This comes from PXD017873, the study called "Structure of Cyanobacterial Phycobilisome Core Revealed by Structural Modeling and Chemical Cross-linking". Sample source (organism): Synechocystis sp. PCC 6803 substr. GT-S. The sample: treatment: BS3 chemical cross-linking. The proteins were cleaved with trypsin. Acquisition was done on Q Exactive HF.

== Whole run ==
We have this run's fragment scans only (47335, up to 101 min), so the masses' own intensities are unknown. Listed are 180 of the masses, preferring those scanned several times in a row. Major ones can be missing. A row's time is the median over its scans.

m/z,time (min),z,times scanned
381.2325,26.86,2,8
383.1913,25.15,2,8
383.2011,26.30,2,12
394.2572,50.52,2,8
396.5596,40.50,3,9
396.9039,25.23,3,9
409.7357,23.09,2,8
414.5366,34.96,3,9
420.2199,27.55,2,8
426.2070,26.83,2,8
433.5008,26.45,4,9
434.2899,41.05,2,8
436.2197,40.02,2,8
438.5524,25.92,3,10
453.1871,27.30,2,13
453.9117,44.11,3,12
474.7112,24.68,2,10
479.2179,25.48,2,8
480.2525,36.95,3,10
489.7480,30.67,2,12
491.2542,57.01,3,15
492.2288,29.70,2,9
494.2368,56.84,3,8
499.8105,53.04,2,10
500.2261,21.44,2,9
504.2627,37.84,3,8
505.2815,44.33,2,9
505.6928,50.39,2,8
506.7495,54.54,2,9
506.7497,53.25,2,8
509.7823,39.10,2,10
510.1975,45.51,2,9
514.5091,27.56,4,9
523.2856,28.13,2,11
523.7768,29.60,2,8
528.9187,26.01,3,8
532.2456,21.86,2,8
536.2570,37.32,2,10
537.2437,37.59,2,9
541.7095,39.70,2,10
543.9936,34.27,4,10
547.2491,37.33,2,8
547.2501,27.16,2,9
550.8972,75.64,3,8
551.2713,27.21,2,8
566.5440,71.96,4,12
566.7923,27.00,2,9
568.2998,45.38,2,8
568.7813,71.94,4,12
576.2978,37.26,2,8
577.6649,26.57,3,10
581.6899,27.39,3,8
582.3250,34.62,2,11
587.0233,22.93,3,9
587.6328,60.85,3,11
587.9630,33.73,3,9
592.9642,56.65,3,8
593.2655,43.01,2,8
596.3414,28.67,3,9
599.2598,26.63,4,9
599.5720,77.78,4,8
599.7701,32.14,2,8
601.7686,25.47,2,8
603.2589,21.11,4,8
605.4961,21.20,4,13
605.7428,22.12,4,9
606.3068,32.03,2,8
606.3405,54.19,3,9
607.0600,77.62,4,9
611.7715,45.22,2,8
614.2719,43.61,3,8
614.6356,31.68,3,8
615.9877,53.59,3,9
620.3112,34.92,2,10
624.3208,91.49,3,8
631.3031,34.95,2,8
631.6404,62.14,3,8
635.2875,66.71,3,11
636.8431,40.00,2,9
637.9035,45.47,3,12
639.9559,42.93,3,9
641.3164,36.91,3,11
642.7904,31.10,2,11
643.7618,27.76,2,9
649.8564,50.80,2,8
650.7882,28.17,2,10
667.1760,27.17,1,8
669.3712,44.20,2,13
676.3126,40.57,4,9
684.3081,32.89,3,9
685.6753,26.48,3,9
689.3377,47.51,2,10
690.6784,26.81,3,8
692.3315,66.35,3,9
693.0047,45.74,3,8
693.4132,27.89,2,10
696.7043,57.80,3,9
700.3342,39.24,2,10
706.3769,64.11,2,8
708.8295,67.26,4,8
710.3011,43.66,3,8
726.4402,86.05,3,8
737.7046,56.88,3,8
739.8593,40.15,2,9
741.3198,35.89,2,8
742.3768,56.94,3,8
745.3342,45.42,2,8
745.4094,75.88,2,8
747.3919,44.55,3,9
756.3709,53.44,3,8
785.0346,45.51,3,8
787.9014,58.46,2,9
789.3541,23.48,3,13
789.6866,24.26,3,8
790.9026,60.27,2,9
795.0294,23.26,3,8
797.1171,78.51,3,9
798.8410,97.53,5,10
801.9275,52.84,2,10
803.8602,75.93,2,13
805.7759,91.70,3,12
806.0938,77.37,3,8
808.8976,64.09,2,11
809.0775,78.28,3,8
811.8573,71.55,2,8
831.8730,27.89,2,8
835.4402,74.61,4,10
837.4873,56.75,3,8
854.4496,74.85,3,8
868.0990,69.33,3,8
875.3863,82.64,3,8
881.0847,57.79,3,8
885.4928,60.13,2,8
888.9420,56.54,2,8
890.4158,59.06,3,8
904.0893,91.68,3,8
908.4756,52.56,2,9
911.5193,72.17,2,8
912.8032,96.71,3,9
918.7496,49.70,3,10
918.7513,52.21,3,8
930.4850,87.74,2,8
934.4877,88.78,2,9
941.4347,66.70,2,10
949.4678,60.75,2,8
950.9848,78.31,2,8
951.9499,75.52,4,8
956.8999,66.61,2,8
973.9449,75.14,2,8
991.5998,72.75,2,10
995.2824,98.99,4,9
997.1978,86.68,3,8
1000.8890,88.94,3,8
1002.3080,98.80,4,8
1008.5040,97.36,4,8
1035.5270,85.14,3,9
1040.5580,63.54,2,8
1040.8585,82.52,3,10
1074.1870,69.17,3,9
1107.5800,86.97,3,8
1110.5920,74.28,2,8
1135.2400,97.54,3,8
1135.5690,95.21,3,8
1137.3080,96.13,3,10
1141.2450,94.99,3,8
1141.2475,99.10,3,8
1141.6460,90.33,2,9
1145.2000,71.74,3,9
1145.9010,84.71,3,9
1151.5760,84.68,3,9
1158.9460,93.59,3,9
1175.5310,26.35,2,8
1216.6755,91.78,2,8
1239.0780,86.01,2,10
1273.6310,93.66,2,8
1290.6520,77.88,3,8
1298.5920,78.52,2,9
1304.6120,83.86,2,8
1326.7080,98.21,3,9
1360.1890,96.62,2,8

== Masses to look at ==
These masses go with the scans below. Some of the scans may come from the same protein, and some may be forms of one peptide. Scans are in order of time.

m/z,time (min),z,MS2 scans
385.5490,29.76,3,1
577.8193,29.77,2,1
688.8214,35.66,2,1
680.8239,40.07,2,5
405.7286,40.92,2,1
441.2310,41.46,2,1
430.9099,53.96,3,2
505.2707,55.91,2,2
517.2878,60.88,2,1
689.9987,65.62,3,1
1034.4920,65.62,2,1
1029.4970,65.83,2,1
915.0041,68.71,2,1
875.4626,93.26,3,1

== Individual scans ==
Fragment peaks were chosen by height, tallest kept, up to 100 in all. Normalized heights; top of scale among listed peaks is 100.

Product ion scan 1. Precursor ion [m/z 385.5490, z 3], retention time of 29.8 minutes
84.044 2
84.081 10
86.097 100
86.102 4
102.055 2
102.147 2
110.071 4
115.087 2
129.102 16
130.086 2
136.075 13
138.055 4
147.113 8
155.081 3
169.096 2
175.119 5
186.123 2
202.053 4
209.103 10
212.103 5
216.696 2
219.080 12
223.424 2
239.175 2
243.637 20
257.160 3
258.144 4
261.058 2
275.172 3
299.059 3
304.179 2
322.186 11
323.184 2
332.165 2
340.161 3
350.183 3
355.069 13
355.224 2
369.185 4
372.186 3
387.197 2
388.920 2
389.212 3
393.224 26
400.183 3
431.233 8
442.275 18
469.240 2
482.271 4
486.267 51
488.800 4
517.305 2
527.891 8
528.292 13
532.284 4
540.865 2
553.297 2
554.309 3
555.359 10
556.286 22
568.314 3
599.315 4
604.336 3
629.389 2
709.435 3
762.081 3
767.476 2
Assignment: AHLAYIPNQK (high, 99%)
Protein: GTP cyclohydrolase 1 (folE, Q55759)
Identified fragments: imm Q-NH3 (84.044), imm K-NH3 (84.081), imm L/I (86.097), imm H (110.071), y1-H2O (129.102), y1-NH3 (130.086), imm Y (136.075), y1 (147.113), b2 (209.103), internal-PN (212.103), y4(2+) (243.637), y2-H2O (257.160), y2-NH3 (258.144), y2 (275.172), b3-H2O (304.179), b3 (322.186), internal-PNQ (340.161), y3-NH3 (372.186), y3 (389.212), b4 (393.224), y4-NH3 (469.240), y4 (486.267), a5 (528.292), b5 (556.286)

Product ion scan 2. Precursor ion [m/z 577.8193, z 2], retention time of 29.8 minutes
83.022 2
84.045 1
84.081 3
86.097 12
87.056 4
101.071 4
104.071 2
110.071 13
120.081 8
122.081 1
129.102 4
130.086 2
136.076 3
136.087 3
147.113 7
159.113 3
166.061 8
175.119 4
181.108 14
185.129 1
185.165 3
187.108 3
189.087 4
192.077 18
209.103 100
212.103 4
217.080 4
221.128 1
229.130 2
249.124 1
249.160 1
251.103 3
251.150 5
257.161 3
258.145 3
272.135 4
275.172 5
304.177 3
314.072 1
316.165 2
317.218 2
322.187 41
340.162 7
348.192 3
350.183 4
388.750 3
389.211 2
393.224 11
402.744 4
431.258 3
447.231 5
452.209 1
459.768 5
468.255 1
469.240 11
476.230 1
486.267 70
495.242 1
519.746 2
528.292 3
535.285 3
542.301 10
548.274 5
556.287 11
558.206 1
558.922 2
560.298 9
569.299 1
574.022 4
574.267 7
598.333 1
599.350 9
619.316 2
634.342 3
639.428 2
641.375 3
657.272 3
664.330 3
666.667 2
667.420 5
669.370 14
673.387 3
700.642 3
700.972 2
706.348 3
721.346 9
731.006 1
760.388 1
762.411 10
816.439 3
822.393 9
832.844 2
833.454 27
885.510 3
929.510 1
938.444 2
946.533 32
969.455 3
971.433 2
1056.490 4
The same neutral mass as scan 1, at another charge and at about the same time. Shared peaks include that scan's b2, b3, b4, b5, y1, y2, y3 and y4.
Assignment: AHLAYIPNQK (high, 99%)
Protein: GTP cyclohydrolase 1 (folE, Q55759)
Identified fragments: imm Q-NH3 (84.045), imm K-NH3 (84.081), imm L/I (86.097), imm N (87.056), imm Q (101.071), imm H (110.071), y1-H2O (129.102), y1-NH3 (130.086), imm Y (136.076), y1 (147.113), a2 (181.108), internal-LA (185.129), b2 (209.103), internal-PN (212.103), internal-HL (251.150), y2-H2O (257.161), y2-NH3 (258.145), y2 (275.172), b3-H2O (304.177), b3 (322.187), internal-PNQ (340.162), internal-LAY (348.192), y3 (389.211), b4 (393.224), y4-H2O (468.255), y4-NH3 (469.240), y4 (486.267), a5 (528.292), y9(2+) (542.301), b5 (556.287), y5 (599.350), a6 (641.375), b6 (669.370), y6 (762.411), y7 (833.454), y8-NH3 (929.510), y8 (946.533)

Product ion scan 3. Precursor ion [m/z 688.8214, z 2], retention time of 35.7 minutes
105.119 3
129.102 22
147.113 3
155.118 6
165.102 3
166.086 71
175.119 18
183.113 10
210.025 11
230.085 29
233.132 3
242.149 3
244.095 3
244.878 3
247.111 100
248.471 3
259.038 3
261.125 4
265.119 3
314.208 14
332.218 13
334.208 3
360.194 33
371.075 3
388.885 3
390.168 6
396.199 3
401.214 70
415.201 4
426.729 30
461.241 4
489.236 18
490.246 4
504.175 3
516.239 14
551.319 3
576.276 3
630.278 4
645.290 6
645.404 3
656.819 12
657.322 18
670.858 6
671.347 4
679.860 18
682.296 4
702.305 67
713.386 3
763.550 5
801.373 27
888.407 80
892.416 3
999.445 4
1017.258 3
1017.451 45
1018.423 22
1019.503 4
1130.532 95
Assignment: VM(+15.99)LESVGEDPER (high, 99%)
Protein: GTP cyclohydrolase 1 (folE, Q55759)
Identified fragments: y1 (175.119), b2-CH4SO (183.113), internal-M(+15.99)L-CO (233.132), b2 (247.111), internal-M(+15.99)L (261.125), b3 (360.194), internal-M(+15.99)LE (390.168), y3 (401.214), a4 (461.241), b4 (489.236), y4 (516.239), b5 (576.276), y11-H2O(2+) (630.278), y5 (645.290), parent-CH4SO(2+) (656.819), b6-H2O (657.322), y6 (702.305), y7 (801.373), y8 (888.407), y9-H2O (999.445), y9 (1017.451), y10 (1130.532)

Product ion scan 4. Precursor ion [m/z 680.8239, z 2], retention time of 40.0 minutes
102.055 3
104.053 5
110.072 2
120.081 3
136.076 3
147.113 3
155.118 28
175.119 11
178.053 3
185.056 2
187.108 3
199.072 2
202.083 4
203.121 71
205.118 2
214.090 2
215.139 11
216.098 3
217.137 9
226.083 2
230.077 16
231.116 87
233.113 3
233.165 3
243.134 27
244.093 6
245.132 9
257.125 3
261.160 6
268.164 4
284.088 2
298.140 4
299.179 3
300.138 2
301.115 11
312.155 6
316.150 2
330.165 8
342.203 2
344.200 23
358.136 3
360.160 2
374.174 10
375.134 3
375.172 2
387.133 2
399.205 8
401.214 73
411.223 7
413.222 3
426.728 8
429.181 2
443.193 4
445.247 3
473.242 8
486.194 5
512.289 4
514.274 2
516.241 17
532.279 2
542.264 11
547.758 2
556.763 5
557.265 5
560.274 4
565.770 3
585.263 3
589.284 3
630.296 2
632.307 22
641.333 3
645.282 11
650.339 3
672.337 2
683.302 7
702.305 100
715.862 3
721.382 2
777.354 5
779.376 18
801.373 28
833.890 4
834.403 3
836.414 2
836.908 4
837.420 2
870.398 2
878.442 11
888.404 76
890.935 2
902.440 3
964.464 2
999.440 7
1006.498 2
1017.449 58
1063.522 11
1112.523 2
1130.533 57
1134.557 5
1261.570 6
Compared with scan 3, the neutral mass is about 16.00 Da lighter. Shared peaks include scan 3's y3, y4, y5, y6, y7, y8, y9 and y10. Shifted by that mass: that scan's b2 to 231.116, b3 to 344.200, b4 to 473.242, b5 to 560.274.
Assignment: VMLESVGEDPER (high, 99%)
Protein: GTP cyclohydrolase 1 (folE, Q55759)
Identified fragments: imm E (102.055), imm M (104.053), y1 (175.119), internal-SV (187.108), a2 (203.121), internal-LE-CO (215.139), internal-ML-CO (217.137), b2 (231.116), internal-LE (243.134), internal-ML (245.132), internal-ESV-H2O (298.140), internal-LES-H2O (312.155), internal-ESV (316.150), internal-LES (330.165), b3 (344.200), internal-MLE (374.174), y3 (401.214), a4 (445.247), b4 (473.242), y4 (516.241), a5 (532.279), b5-H2O (542.264), y10-H2O(2+) (556.763), y10-H2O(2+) M+1 (557.265), b5 (560.274), y10(2+) (565.770), b6-H2O (641.333), y5 (645.282), y6 (702.305), y7 (801.373), y8-H2O (870.398), y8 (888.404), y9-H2O (999.440), y9 (1017.449), y10-H2O (1112.523), y10 (1130.533), y11 (1261.570)

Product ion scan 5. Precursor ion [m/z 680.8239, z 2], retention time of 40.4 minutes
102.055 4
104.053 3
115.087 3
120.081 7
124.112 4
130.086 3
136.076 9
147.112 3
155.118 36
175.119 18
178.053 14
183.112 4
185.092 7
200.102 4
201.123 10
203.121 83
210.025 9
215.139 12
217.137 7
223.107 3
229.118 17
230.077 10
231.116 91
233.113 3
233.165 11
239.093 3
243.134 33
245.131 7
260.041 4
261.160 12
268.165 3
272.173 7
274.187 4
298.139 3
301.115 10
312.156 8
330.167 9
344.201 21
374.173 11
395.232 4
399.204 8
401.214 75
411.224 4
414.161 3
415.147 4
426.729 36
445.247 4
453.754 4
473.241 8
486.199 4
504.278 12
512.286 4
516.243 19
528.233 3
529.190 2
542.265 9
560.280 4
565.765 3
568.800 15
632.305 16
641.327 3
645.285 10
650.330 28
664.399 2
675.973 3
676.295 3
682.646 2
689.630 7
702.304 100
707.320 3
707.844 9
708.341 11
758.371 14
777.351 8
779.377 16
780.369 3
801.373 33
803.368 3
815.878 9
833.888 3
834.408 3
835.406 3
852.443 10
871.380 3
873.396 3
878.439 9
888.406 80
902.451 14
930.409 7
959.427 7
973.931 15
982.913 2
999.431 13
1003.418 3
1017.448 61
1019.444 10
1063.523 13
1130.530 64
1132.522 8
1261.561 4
The same precursor as scan 4 and at about the same time. Recurring here: scan 4's y5, y6, y7, y8, y9, y10, y10(2+) and y11.
Assignment: VMLESVGEDPER (high, 99%)
Protein: GTP cyclohydrolase 1 (folE, Q55759)
Identified fragments: imm E (102.055), imm M (104.053), y1 (175.119), a2 (203.121), internal-LE-CO (215.139), internal-ML-CO (217.137), b2 (231.116), internal-LE (243.134), internal-ML (245.131), internal-LES-H2O (312.156), internal-LES (330.167), b3 (344.201), internal-MLE (374.173), y3 (401.214), a4 (445.247), b4 (473.241), y4 (516.243), b5-H2O (542.265), b5 (560.280), y10(2+) (565.765), b6-H2O (641.327), y5 (645.285), y6 (702.304), y7 (801.373), y8-NH3 (871.380), y8 (888.406), y9-H2O (999.431), y9 (1017.448), y10 (1130.530), y11 (1261.561)

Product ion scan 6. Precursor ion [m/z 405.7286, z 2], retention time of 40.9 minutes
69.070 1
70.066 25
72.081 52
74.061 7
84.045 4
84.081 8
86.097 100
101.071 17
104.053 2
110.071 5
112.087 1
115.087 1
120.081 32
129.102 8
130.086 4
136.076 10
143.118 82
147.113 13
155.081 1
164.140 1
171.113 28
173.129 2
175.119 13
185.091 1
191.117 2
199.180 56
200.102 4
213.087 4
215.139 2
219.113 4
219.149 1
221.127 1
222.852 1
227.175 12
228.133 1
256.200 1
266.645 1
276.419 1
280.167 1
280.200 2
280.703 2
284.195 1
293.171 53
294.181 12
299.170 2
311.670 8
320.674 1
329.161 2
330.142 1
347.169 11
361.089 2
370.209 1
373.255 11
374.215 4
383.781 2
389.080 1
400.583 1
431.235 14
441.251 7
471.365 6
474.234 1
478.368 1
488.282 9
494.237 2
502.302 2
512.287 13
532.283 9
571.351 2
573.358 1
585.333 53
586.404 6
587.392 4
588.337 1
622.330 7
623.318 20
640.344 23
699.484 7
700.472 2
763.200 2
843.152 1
Assignment: unknown

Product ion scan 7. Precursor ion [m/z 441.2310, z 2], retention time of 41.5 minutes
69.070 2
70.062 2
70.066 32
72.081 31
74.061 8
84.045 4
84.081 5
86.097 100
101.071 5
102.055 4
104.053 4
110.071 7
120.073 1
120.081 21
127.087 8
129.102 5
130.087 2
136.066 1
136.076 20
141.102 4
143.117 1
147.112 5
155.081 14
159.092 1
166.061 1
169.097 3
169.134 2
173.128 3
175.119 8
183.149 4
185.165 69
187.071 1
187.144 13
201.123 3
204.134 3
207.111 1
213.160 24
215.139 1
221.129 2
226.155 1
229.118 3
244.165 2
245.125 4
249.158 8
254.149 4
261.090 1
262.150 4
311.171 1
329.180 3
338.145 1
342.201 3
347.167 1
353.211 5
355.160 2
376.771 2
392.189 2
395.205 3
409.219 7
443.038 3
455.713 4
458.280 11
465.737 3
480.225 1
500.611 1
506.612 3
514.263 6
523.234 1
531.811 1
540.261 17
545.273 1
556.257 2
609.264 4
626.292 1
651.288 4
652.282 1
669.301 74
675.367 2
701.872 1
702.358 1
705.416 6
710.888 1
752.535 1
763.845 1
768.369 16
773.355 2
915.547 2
Assignment: IVEMFSR (high, 99%)
Protein: GTP cyclohydrolase 1 (folE, Q55759)
Identified fragments: imm V (72.081), imm E-H2O (84.045), imm L/I (86.097), imm E (102.055), imm M (104.053), imm F (120.081), y1 (175.119), a2 (185.165), internal-VE-CO (201.123), b2 (213.160), internal-VE (229.118), y2-NH3 (245.125), internal-EM (261.090), y2 (262.150), b3 (342.201), y3-NH3 (392.189), y3 (409.219), y4-NH3 (523.234), y4 (540.261), y5-H2O (651.288), y5-NH3 (652.282), y5 (669.301), y6 (768.369)

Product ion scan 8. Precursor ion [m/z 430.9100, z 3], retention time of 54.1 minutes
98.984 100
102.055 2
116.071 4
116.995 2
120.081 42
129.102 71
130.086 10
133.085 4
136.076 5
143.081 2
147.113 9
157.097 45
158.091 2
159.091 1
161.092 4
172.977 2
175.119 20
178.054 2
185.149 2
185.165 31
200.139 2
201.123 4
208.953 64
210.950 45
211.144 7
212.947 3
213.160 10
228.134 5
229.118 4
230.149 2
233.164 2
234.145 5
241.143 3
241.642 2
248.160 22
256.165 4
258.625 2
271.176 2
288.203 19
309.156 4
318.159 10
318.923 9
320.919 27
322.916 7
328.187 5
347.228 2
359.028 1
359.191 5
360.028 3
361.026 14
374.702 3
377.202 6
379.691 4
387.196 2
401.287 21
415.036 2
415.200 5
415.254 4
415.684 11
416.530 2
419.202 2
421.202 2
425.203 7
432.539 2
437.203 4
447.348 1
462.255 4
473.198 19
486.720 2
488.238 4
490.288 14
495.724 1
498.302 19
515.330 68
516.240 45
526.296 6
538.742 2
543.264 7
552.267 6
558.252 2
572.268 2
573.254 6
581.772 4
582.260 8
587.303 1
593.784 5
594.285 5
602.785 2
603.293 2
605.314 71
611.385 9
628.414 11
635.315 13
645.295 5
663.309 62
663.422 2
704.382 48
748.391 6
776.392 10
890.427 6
Assignment: TREEFLNLIR (high, 99%)
Protein: GTP cyclohydrolase 1 (folE, Q55759)
Identified fragments: imm E (102.055), imm F (120.081), y1-NH3 (158.091), y1 (175.119), b4(2+) (258.625), y2-NH3 (271.176), y2 (288.203), b6-H2O(2+) (379.691), b3 (387.196), y3 (401.287), b7-NH3(2+) (437.203), y4-NH3 (498.302), y4 (515.330), b4 (516.240), y5-NH3 (611.385), y5 (628.414), a5 (635.315), b5-H2O (645.295), b5 (663.309), b6 (776.392), b7 (890.427)

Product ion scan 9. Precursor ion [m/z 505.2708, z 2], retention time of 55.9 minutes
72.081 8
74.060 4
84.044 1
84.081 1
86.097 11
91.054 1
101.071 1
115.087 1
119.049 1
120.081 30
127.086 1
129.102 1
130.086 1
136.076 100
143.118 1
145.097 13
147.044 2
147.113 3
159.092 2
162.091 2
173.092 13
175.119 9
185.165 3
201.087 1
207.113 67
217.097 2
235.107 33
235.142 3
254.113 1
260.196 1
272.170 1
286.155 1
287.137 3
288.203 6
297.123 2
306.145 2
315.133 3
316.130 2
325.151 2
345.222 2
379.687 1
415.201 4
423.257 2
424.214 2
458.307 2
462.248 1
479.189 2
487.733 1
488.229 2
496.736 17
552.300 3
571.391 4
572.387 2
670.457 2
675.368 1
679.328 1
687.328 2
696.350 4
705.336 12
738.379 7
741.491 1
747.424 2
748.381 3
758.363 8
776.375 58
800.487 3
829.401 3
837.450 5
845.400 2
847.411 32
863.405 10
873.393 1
Assignment: TAVWEYLK (high, 99%)
Protein: Slr1619 protein (slr1619, P72897)
Identified fragments: imm V (72.081), a1 (74.060), imm E-H2O (84.044), imm K-NH3 (84.081), imm L/I (86.097), y1-H2O (129.102), y1-NH3 (130.086), imm Y (136.076), a2 (145.097), y1 (147.113), imm W (159.092), b2 (173.092), y2 (260.196), y3 (423.257), internal-WEY (479.189), y4 (552.300), y5 (738.379), y6 (837.450)

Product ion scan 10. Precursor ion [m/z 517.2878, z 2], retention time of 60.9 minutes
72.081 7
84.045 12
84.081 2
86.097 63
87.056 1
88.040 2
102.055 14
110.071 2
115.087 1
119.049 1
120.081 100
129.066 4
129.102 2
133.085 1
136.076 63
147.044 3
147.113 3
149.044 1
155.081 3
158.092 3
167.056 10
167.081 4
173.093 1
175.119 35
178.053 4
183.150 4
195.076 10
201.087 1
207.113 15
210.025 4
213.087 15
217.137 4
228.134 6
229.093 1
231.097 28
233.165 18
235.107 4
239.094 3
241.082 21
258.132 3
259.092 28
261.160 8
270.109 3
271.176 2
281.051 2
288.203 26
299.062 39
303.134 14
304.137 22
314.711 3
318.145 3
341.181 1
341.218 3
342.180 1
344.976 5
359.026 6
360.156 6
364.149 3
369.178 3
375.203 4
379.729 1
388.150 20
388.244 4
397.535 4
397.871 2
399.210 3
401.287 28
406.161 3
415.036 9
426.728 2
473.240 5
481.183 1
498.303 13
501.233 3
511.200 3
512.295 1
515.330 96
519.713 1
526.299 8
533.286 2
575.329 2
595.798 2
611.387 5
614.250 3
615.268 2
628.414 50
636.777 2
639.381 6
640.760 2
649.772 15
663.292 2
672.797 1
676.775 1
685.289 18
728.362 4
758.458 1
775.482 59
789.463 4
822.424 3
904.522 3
Relative to scan 8, this peptide measures about 257.15 Da lighter. Shared peaks include scan 8's y1, y2, y3, y4 and y5. Shifted by that mass: scan 8's b4 to 259.092 (b2 here), b5 to 406.161 (b3 here).
Assignment: EEFLNLIR (high, 99%)
Protein: GTP cyclohydrolase 1 (folE, Q55759)
Identified fragments: imm E-H2O (84.045), imm L/I (86.097), imm N (87.056), a1 (102.055), imm F (120.081), y1-NH3 (158.092), y1 (175.119), internal-LN (228.134), a2 (231.097), internal-FL-CO (233.165), b2-H2O (241.082), b2 (259.092), internal-FL (261.160), y2-NH3 (271.176), y2 (288.203), y5(2+) (314.711), internal-LNL (341.218), internal-FLN (375.203), y6-NH3(2+) (379.729), b3-H2O (388.150), y6(2+) (388.244), y3 (401.287), b3 (406.161), y4-NH3 (498.303), b4-H2O (501.233), y4 (515.330), y5-NH3 (611.387), y5 (628.414), b6-H2O (728.362), y6-NH3 (758.458), y6 (775.482), y7 (904.522)

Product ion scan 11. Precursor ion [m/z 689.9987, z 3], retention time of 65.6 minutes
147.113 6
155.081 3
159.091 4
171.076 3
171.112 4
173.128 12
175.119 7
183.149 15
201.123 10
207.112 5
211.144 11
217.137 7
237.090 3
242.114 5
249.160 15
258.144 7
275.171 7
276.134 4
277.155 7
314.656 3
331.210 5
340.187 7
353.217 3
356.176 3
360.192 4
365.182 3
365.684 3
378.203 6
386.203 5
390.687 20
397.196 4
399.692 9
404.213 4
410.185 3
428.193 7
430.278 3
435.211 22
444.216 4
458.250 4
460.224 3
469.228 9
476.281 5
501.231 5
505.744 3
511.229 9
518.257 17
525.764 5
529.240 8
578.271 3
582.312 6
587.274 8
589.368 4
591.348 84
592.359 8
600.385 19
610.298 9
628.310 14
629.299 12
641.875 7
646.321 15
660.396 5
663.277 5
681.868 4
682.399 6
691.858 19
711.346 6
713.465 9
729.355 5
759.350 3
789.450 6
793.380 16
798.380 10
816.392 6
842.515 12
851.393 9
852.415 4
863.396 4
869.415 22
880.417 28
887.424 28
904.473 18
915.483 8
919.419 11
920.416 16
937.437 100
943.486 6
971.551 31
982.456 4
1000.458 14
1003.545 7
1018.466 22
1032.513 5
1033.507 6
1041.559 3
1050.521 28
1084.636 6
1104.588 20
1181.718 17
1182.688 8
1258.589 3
Assignment: PGSWTVTSAMIGSFQNEQK (high, 99%)
Protein: GTP cyclohydrolase 1 (folE, Q55759)
Identified fragments: y1 (147.113), b2 (155.081), imm W (159.091), internal-IG (171.112), internal-TV-CO (173.128), internal-TV (201.123), b3 (242.114), y2-NH3 (258.144), y2 (275.171), internal-FQ (276.134), y5-H2O(2+) (314.656), y3-H2O (386.203), y6(2+) (397.196), y3 (404.213), b4-H2O (410.185), b4 (428.193), y4-NH3 (501.231), b5-H2O (511.229), y4 (518.257), y9(2+) (525.764), b5 (529.240), b6-H2O (610.298), b6 (628.310), y5 (646.321), b7-H2O (711.346), b7 (729.355), y6 (793.380), b8-H2O (798.380), b8 (816.392), y7-NH3 (863.396), b9-H2O (869.415), y7 (880.417), b9 (887.424), y8-H2O (919.419), y8-NH3 (920.416), y8 (937.437), b10-H2O (1000.458), b10 (1018.466), y9-H2O (1032.513), y9 (1050.521)

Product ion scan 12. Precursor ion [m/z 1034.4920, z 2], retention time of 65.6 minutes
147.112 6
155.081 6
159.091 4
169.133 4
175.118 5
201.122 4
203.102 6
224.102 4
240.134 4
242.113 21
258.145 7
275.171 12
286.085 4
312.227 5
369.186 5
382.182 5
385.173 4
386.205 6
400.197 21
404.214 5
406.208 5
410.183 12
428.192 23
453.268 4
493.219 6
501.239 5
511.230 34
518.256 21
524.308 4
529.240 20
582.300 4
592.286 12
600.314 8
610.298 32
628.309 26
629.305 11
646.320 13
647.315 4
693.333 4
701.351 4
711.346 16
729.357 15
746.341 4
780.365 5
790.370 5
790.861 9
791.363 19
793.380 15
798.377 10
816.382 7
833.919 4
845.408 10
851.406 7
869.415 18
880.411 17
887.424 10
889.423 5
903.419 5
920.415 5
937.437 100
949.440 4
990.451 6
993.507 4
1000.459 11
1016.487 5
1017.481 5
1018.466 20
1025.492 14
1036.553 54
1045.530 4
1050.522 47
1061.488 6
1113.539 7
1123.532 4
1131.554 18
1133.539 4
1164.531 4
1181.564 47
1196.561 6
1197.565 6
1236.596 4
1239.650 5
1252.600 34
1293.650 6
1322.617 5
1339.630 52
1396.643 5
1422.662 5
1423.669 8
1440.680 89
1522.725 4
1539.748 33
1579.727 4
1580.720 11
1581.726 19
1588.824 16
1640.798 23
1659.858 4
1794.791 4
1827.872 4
Same neutral mass as scan 11, in a different charge state and at about the same time. Recurring here: that scan's y2, y3, y4, y5, y6, y7, y8 and y9.
Assignment: PGSWTVTSAMIGSFQNEQK (high, 99%)
Protein: GTP cyclohydrolase 1 (folE, Q55759)
Identified fragments: y1 (147.112), b2 (155.081), imm W (159.091), internal-TV (201.122), b3-H2O (224.102), b3 (242.113), y2-NH3 (258.145), y2 (275.171), y3-H2O (386.205), a4 (400.197), y3 (404.214), b4-H2O (410.183), b4 (428.192), b5-H2O (511.230), y4 (518.256), b5 (529.240), a6 (600.314), b6-H2O (610.298), b6 (628.309), y5 (646.320), b7-H2O (711.346), b7 (729.357), y6 (793.380), b8-H2O (798.377), b8 (816.382), b9-H2O (869.415), y7 (880.411), b9 (887.424), y8-NH3 (920.415), y8 (937.437), b10-H2O (1000.459), b10 (1018.466), parent-H2O(2+) (1025.492), y9 (1050.522), b11-H2O (1113.539), b11 (1131.554), y10-NH3 (1164.531), y10 (1181.564), y11 (1252.600), y12 (1339.630), b14 (1422.662), b14 M+1 (1423.669), y13 (1440.680), y14-NH3 (1522.725), y14 (1539.748), y15 (1640.798)

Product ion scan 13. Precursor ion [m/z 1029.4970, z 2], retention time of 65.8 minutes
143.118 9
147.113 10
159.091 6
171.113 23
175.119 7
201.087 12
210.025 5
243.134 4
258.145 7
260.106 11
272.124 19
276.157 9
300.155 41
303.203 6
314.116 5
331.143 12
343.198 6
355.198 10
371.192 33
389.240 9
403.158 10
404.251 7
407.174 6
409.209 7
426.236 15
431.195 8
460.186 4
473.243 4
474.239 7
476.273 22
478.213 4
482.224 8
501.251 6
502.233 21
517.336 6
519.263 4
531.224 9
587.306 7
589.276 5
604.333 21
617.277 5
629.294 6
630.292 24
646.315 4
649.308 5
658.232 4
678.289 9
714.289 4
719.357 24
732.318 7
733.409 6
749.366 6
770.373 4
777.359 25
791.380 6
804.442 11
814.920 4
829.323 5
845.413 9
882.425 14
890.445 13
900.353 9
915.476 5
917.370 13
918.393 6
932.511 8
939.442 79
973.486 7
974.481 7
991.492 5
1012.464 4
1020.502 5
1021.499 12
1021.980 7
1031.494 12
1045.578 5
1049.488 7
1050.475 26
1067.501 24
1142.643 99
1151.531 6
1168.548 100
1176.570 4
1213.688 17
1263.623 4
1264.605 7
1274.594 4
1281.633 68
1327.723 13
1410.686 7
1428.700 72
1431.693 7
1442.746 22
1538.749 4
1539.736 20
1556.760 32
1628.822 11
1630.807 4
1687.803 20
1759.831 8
Assignment: VAEAMQFLTQGYDQSLEK (high, 99%)
Protein: GTP cyclohydrolase 1 (folE, Q55759)
Identified fragments: a2 (143.118), y1 (147.113), b2 (171.113), internal-AE (201.087), internal-LE (243.134), y2-H2O (258.145), internal-MQ (260.106), internal-AEA (272.124), y2 (276.157), b3 (300.155), internal-AMQ (331.143), a4 (343.198), b4 (371.192), y3 (389.240), internal-MQF (407.174), internal-EAMQ (460.186), a5 (474.239), y4 (476.273), internal-AMQF (478.213), b5 (502.233), y5-NH3 (587.306), y5 (604.333), b6 (630.292), y6 (719.357), a7 (749.366), y13-NH3(2+) (770.373), b7 (777.359), y7 (882.425), b8 (890.445), y8 (939.442), b9-H2O (973.486), b9-H2O M+1 (974.481), b9 (991.492), y9-H2O (1049.488), y9-NH3 (1050.475), y9 (1067.501), y10-NH3 (1151.531), y10 (1168.548), b11 (1176.570), y11-H2O (1263.623), y11-NH3 (1264.605), y11 (1281.633), y12-H2O (1410.686), y12 (1428.700), y13-H2O (1538.749), y13-NH3 (1539.736), y13 (1556.760), y14 (1687.803)

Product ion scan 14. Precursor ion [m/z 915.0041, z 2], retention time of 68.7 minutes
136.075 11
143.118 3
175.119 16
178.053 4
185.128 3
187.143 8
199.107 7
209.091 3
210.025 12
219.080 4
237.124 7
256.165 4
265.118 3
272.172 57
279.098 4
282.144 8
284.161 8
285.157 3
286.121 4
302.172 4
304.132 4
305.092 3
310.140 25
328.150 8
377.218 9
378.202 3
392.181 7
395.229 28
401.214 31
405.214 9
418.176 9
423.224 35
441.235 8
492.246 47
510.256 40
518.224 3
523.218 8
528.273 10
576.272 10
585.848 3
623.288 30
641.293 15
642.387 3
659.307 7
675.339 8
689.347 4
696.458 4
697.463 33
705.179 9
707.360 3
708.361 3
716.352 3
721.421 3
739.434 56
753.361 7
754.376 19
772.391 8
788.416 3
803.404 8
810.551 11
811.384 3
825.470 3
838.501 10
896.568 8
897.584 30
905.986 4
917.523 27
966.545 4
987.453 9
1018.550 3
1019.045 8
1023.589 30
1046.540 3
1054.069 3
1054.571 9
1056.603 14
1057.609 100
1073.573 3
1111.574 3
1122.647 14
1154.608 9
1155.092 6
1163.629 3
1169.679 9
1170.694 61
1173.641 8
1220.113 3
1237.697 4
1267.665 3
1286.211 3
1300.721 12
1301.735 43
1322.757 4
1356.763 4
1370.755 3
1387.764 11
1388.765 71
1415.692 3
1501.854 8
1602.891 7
Assignment: TYLESLVGQVPPGIEVK (fairly high, 90%)
Protein: Slr0670 protein (slr0670, P72937)
Identified fragments: imm Y (136.075), a2 (237.124), b2 (265.118), b3 (378.202), b5-H2O (576.272), y6 (642.387), b6-H2O (689.347), b6 (707.360), y7-H2O (721.421), y7 (739.434), b7-H2O (788.416), y8 (838.501), parent-H2O(2+) (905.986), y9 (966.545), y10 (1023.589), y11 (1122.647), b12-NH3 (1267.665), y13 (1322.757)

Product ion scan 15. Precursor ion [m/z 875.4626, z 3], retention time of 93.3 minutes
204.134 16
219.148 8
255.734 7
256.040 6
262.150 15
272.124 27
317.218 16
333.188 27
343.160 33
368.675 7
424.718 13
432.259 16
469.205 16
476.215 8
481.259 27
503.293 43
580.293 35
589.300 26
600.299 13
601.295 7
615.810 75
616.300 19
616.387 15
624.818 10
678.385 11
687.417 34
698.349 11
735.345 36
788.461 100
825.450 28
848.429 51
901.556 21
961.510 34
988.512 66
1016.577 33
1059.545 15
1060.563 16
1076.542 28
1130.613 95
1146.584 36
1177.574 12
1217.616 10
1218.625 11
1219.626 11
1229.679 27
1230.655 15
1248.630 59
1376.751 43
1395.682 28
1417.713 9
Assignment: HGSPVQEILDTAFVNDITAIAVASR (high, 99%)
Protein: Slr0670 protein (slr0670, P72937)
Identified fragments: y2 (262.150), y3 (333.188), internal-NDI (343.160), b8(2+) (424.718), y4 (432.259), internal-FVND (476.215), b9(2+) (481.259), y5 (503.293), b11-H2O(2+) (580.293), b11(2+) (589.300), b12-H2O(2+) (615.810), b12-NH3(2+) (616.300), y6 (616.387), b12(2+) (624.818), y7 (687.417), b13(2+) (698.349), b7 (735.345), y8 (788.461), b8 (848.429), y9 (901.556), b9 (961.510), y10 (1016.577), b10 (1076.542), y11 (1130.613), b22(2+) (1146.584), b11 (1177.574), y12 (1229.679), b12 (1248.630), y13 (1376.751), b13 (1395.682)

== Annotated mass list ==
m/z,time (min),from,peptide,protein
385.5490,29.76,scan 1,AHLAYIPNQK,folE
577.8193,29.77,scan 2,AHLAYIPNQK,folE
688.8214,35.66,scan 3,VM(+15.99)LESVGEDPER,folE
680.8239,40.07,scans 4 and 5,VMLESVGEDPER,folE
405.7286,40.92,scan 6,unknown,-
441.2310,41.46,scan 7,IVEMFSR,folE
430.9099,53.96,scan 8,TREEFLNLIR,folE
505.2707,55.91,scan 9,TAVWEYLK,Slr1619 protein (P72897)
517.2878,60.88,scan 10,EEFLNLIR,folE
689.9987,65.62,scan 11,PGSWTVTSAMIGSFQNEQK,folE
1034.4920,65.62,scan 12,PGSWTVTSAMIGSFQNEQK,folE
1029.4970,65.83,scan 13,VAEAMQFLTQGYDQSLEK,folE
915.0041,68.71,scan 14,TYLESLVGQVPPGIEVK,Slr0670 protein (P72937)
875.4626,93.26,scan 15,HGSPVQEILDTAFVNDITAIAVASR,Slr0670 protein (P72937)

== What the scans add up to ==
- Scans 1, 2, 3, 4, 5, 7, 8, 10, 11, 12 and 13: 7 peptides of GTP cyclohydrolase 1 (folE, Q55759). These scans cover residues 56-67, 77-94, 131-140, 150-156 and 200-228 of its 234 residues.
- Scans 14 and 15: 2 peptides of Slr0670 protein (slr0670, P72937). These scans cover residues 60-76 and 236-260 of its 291 residues.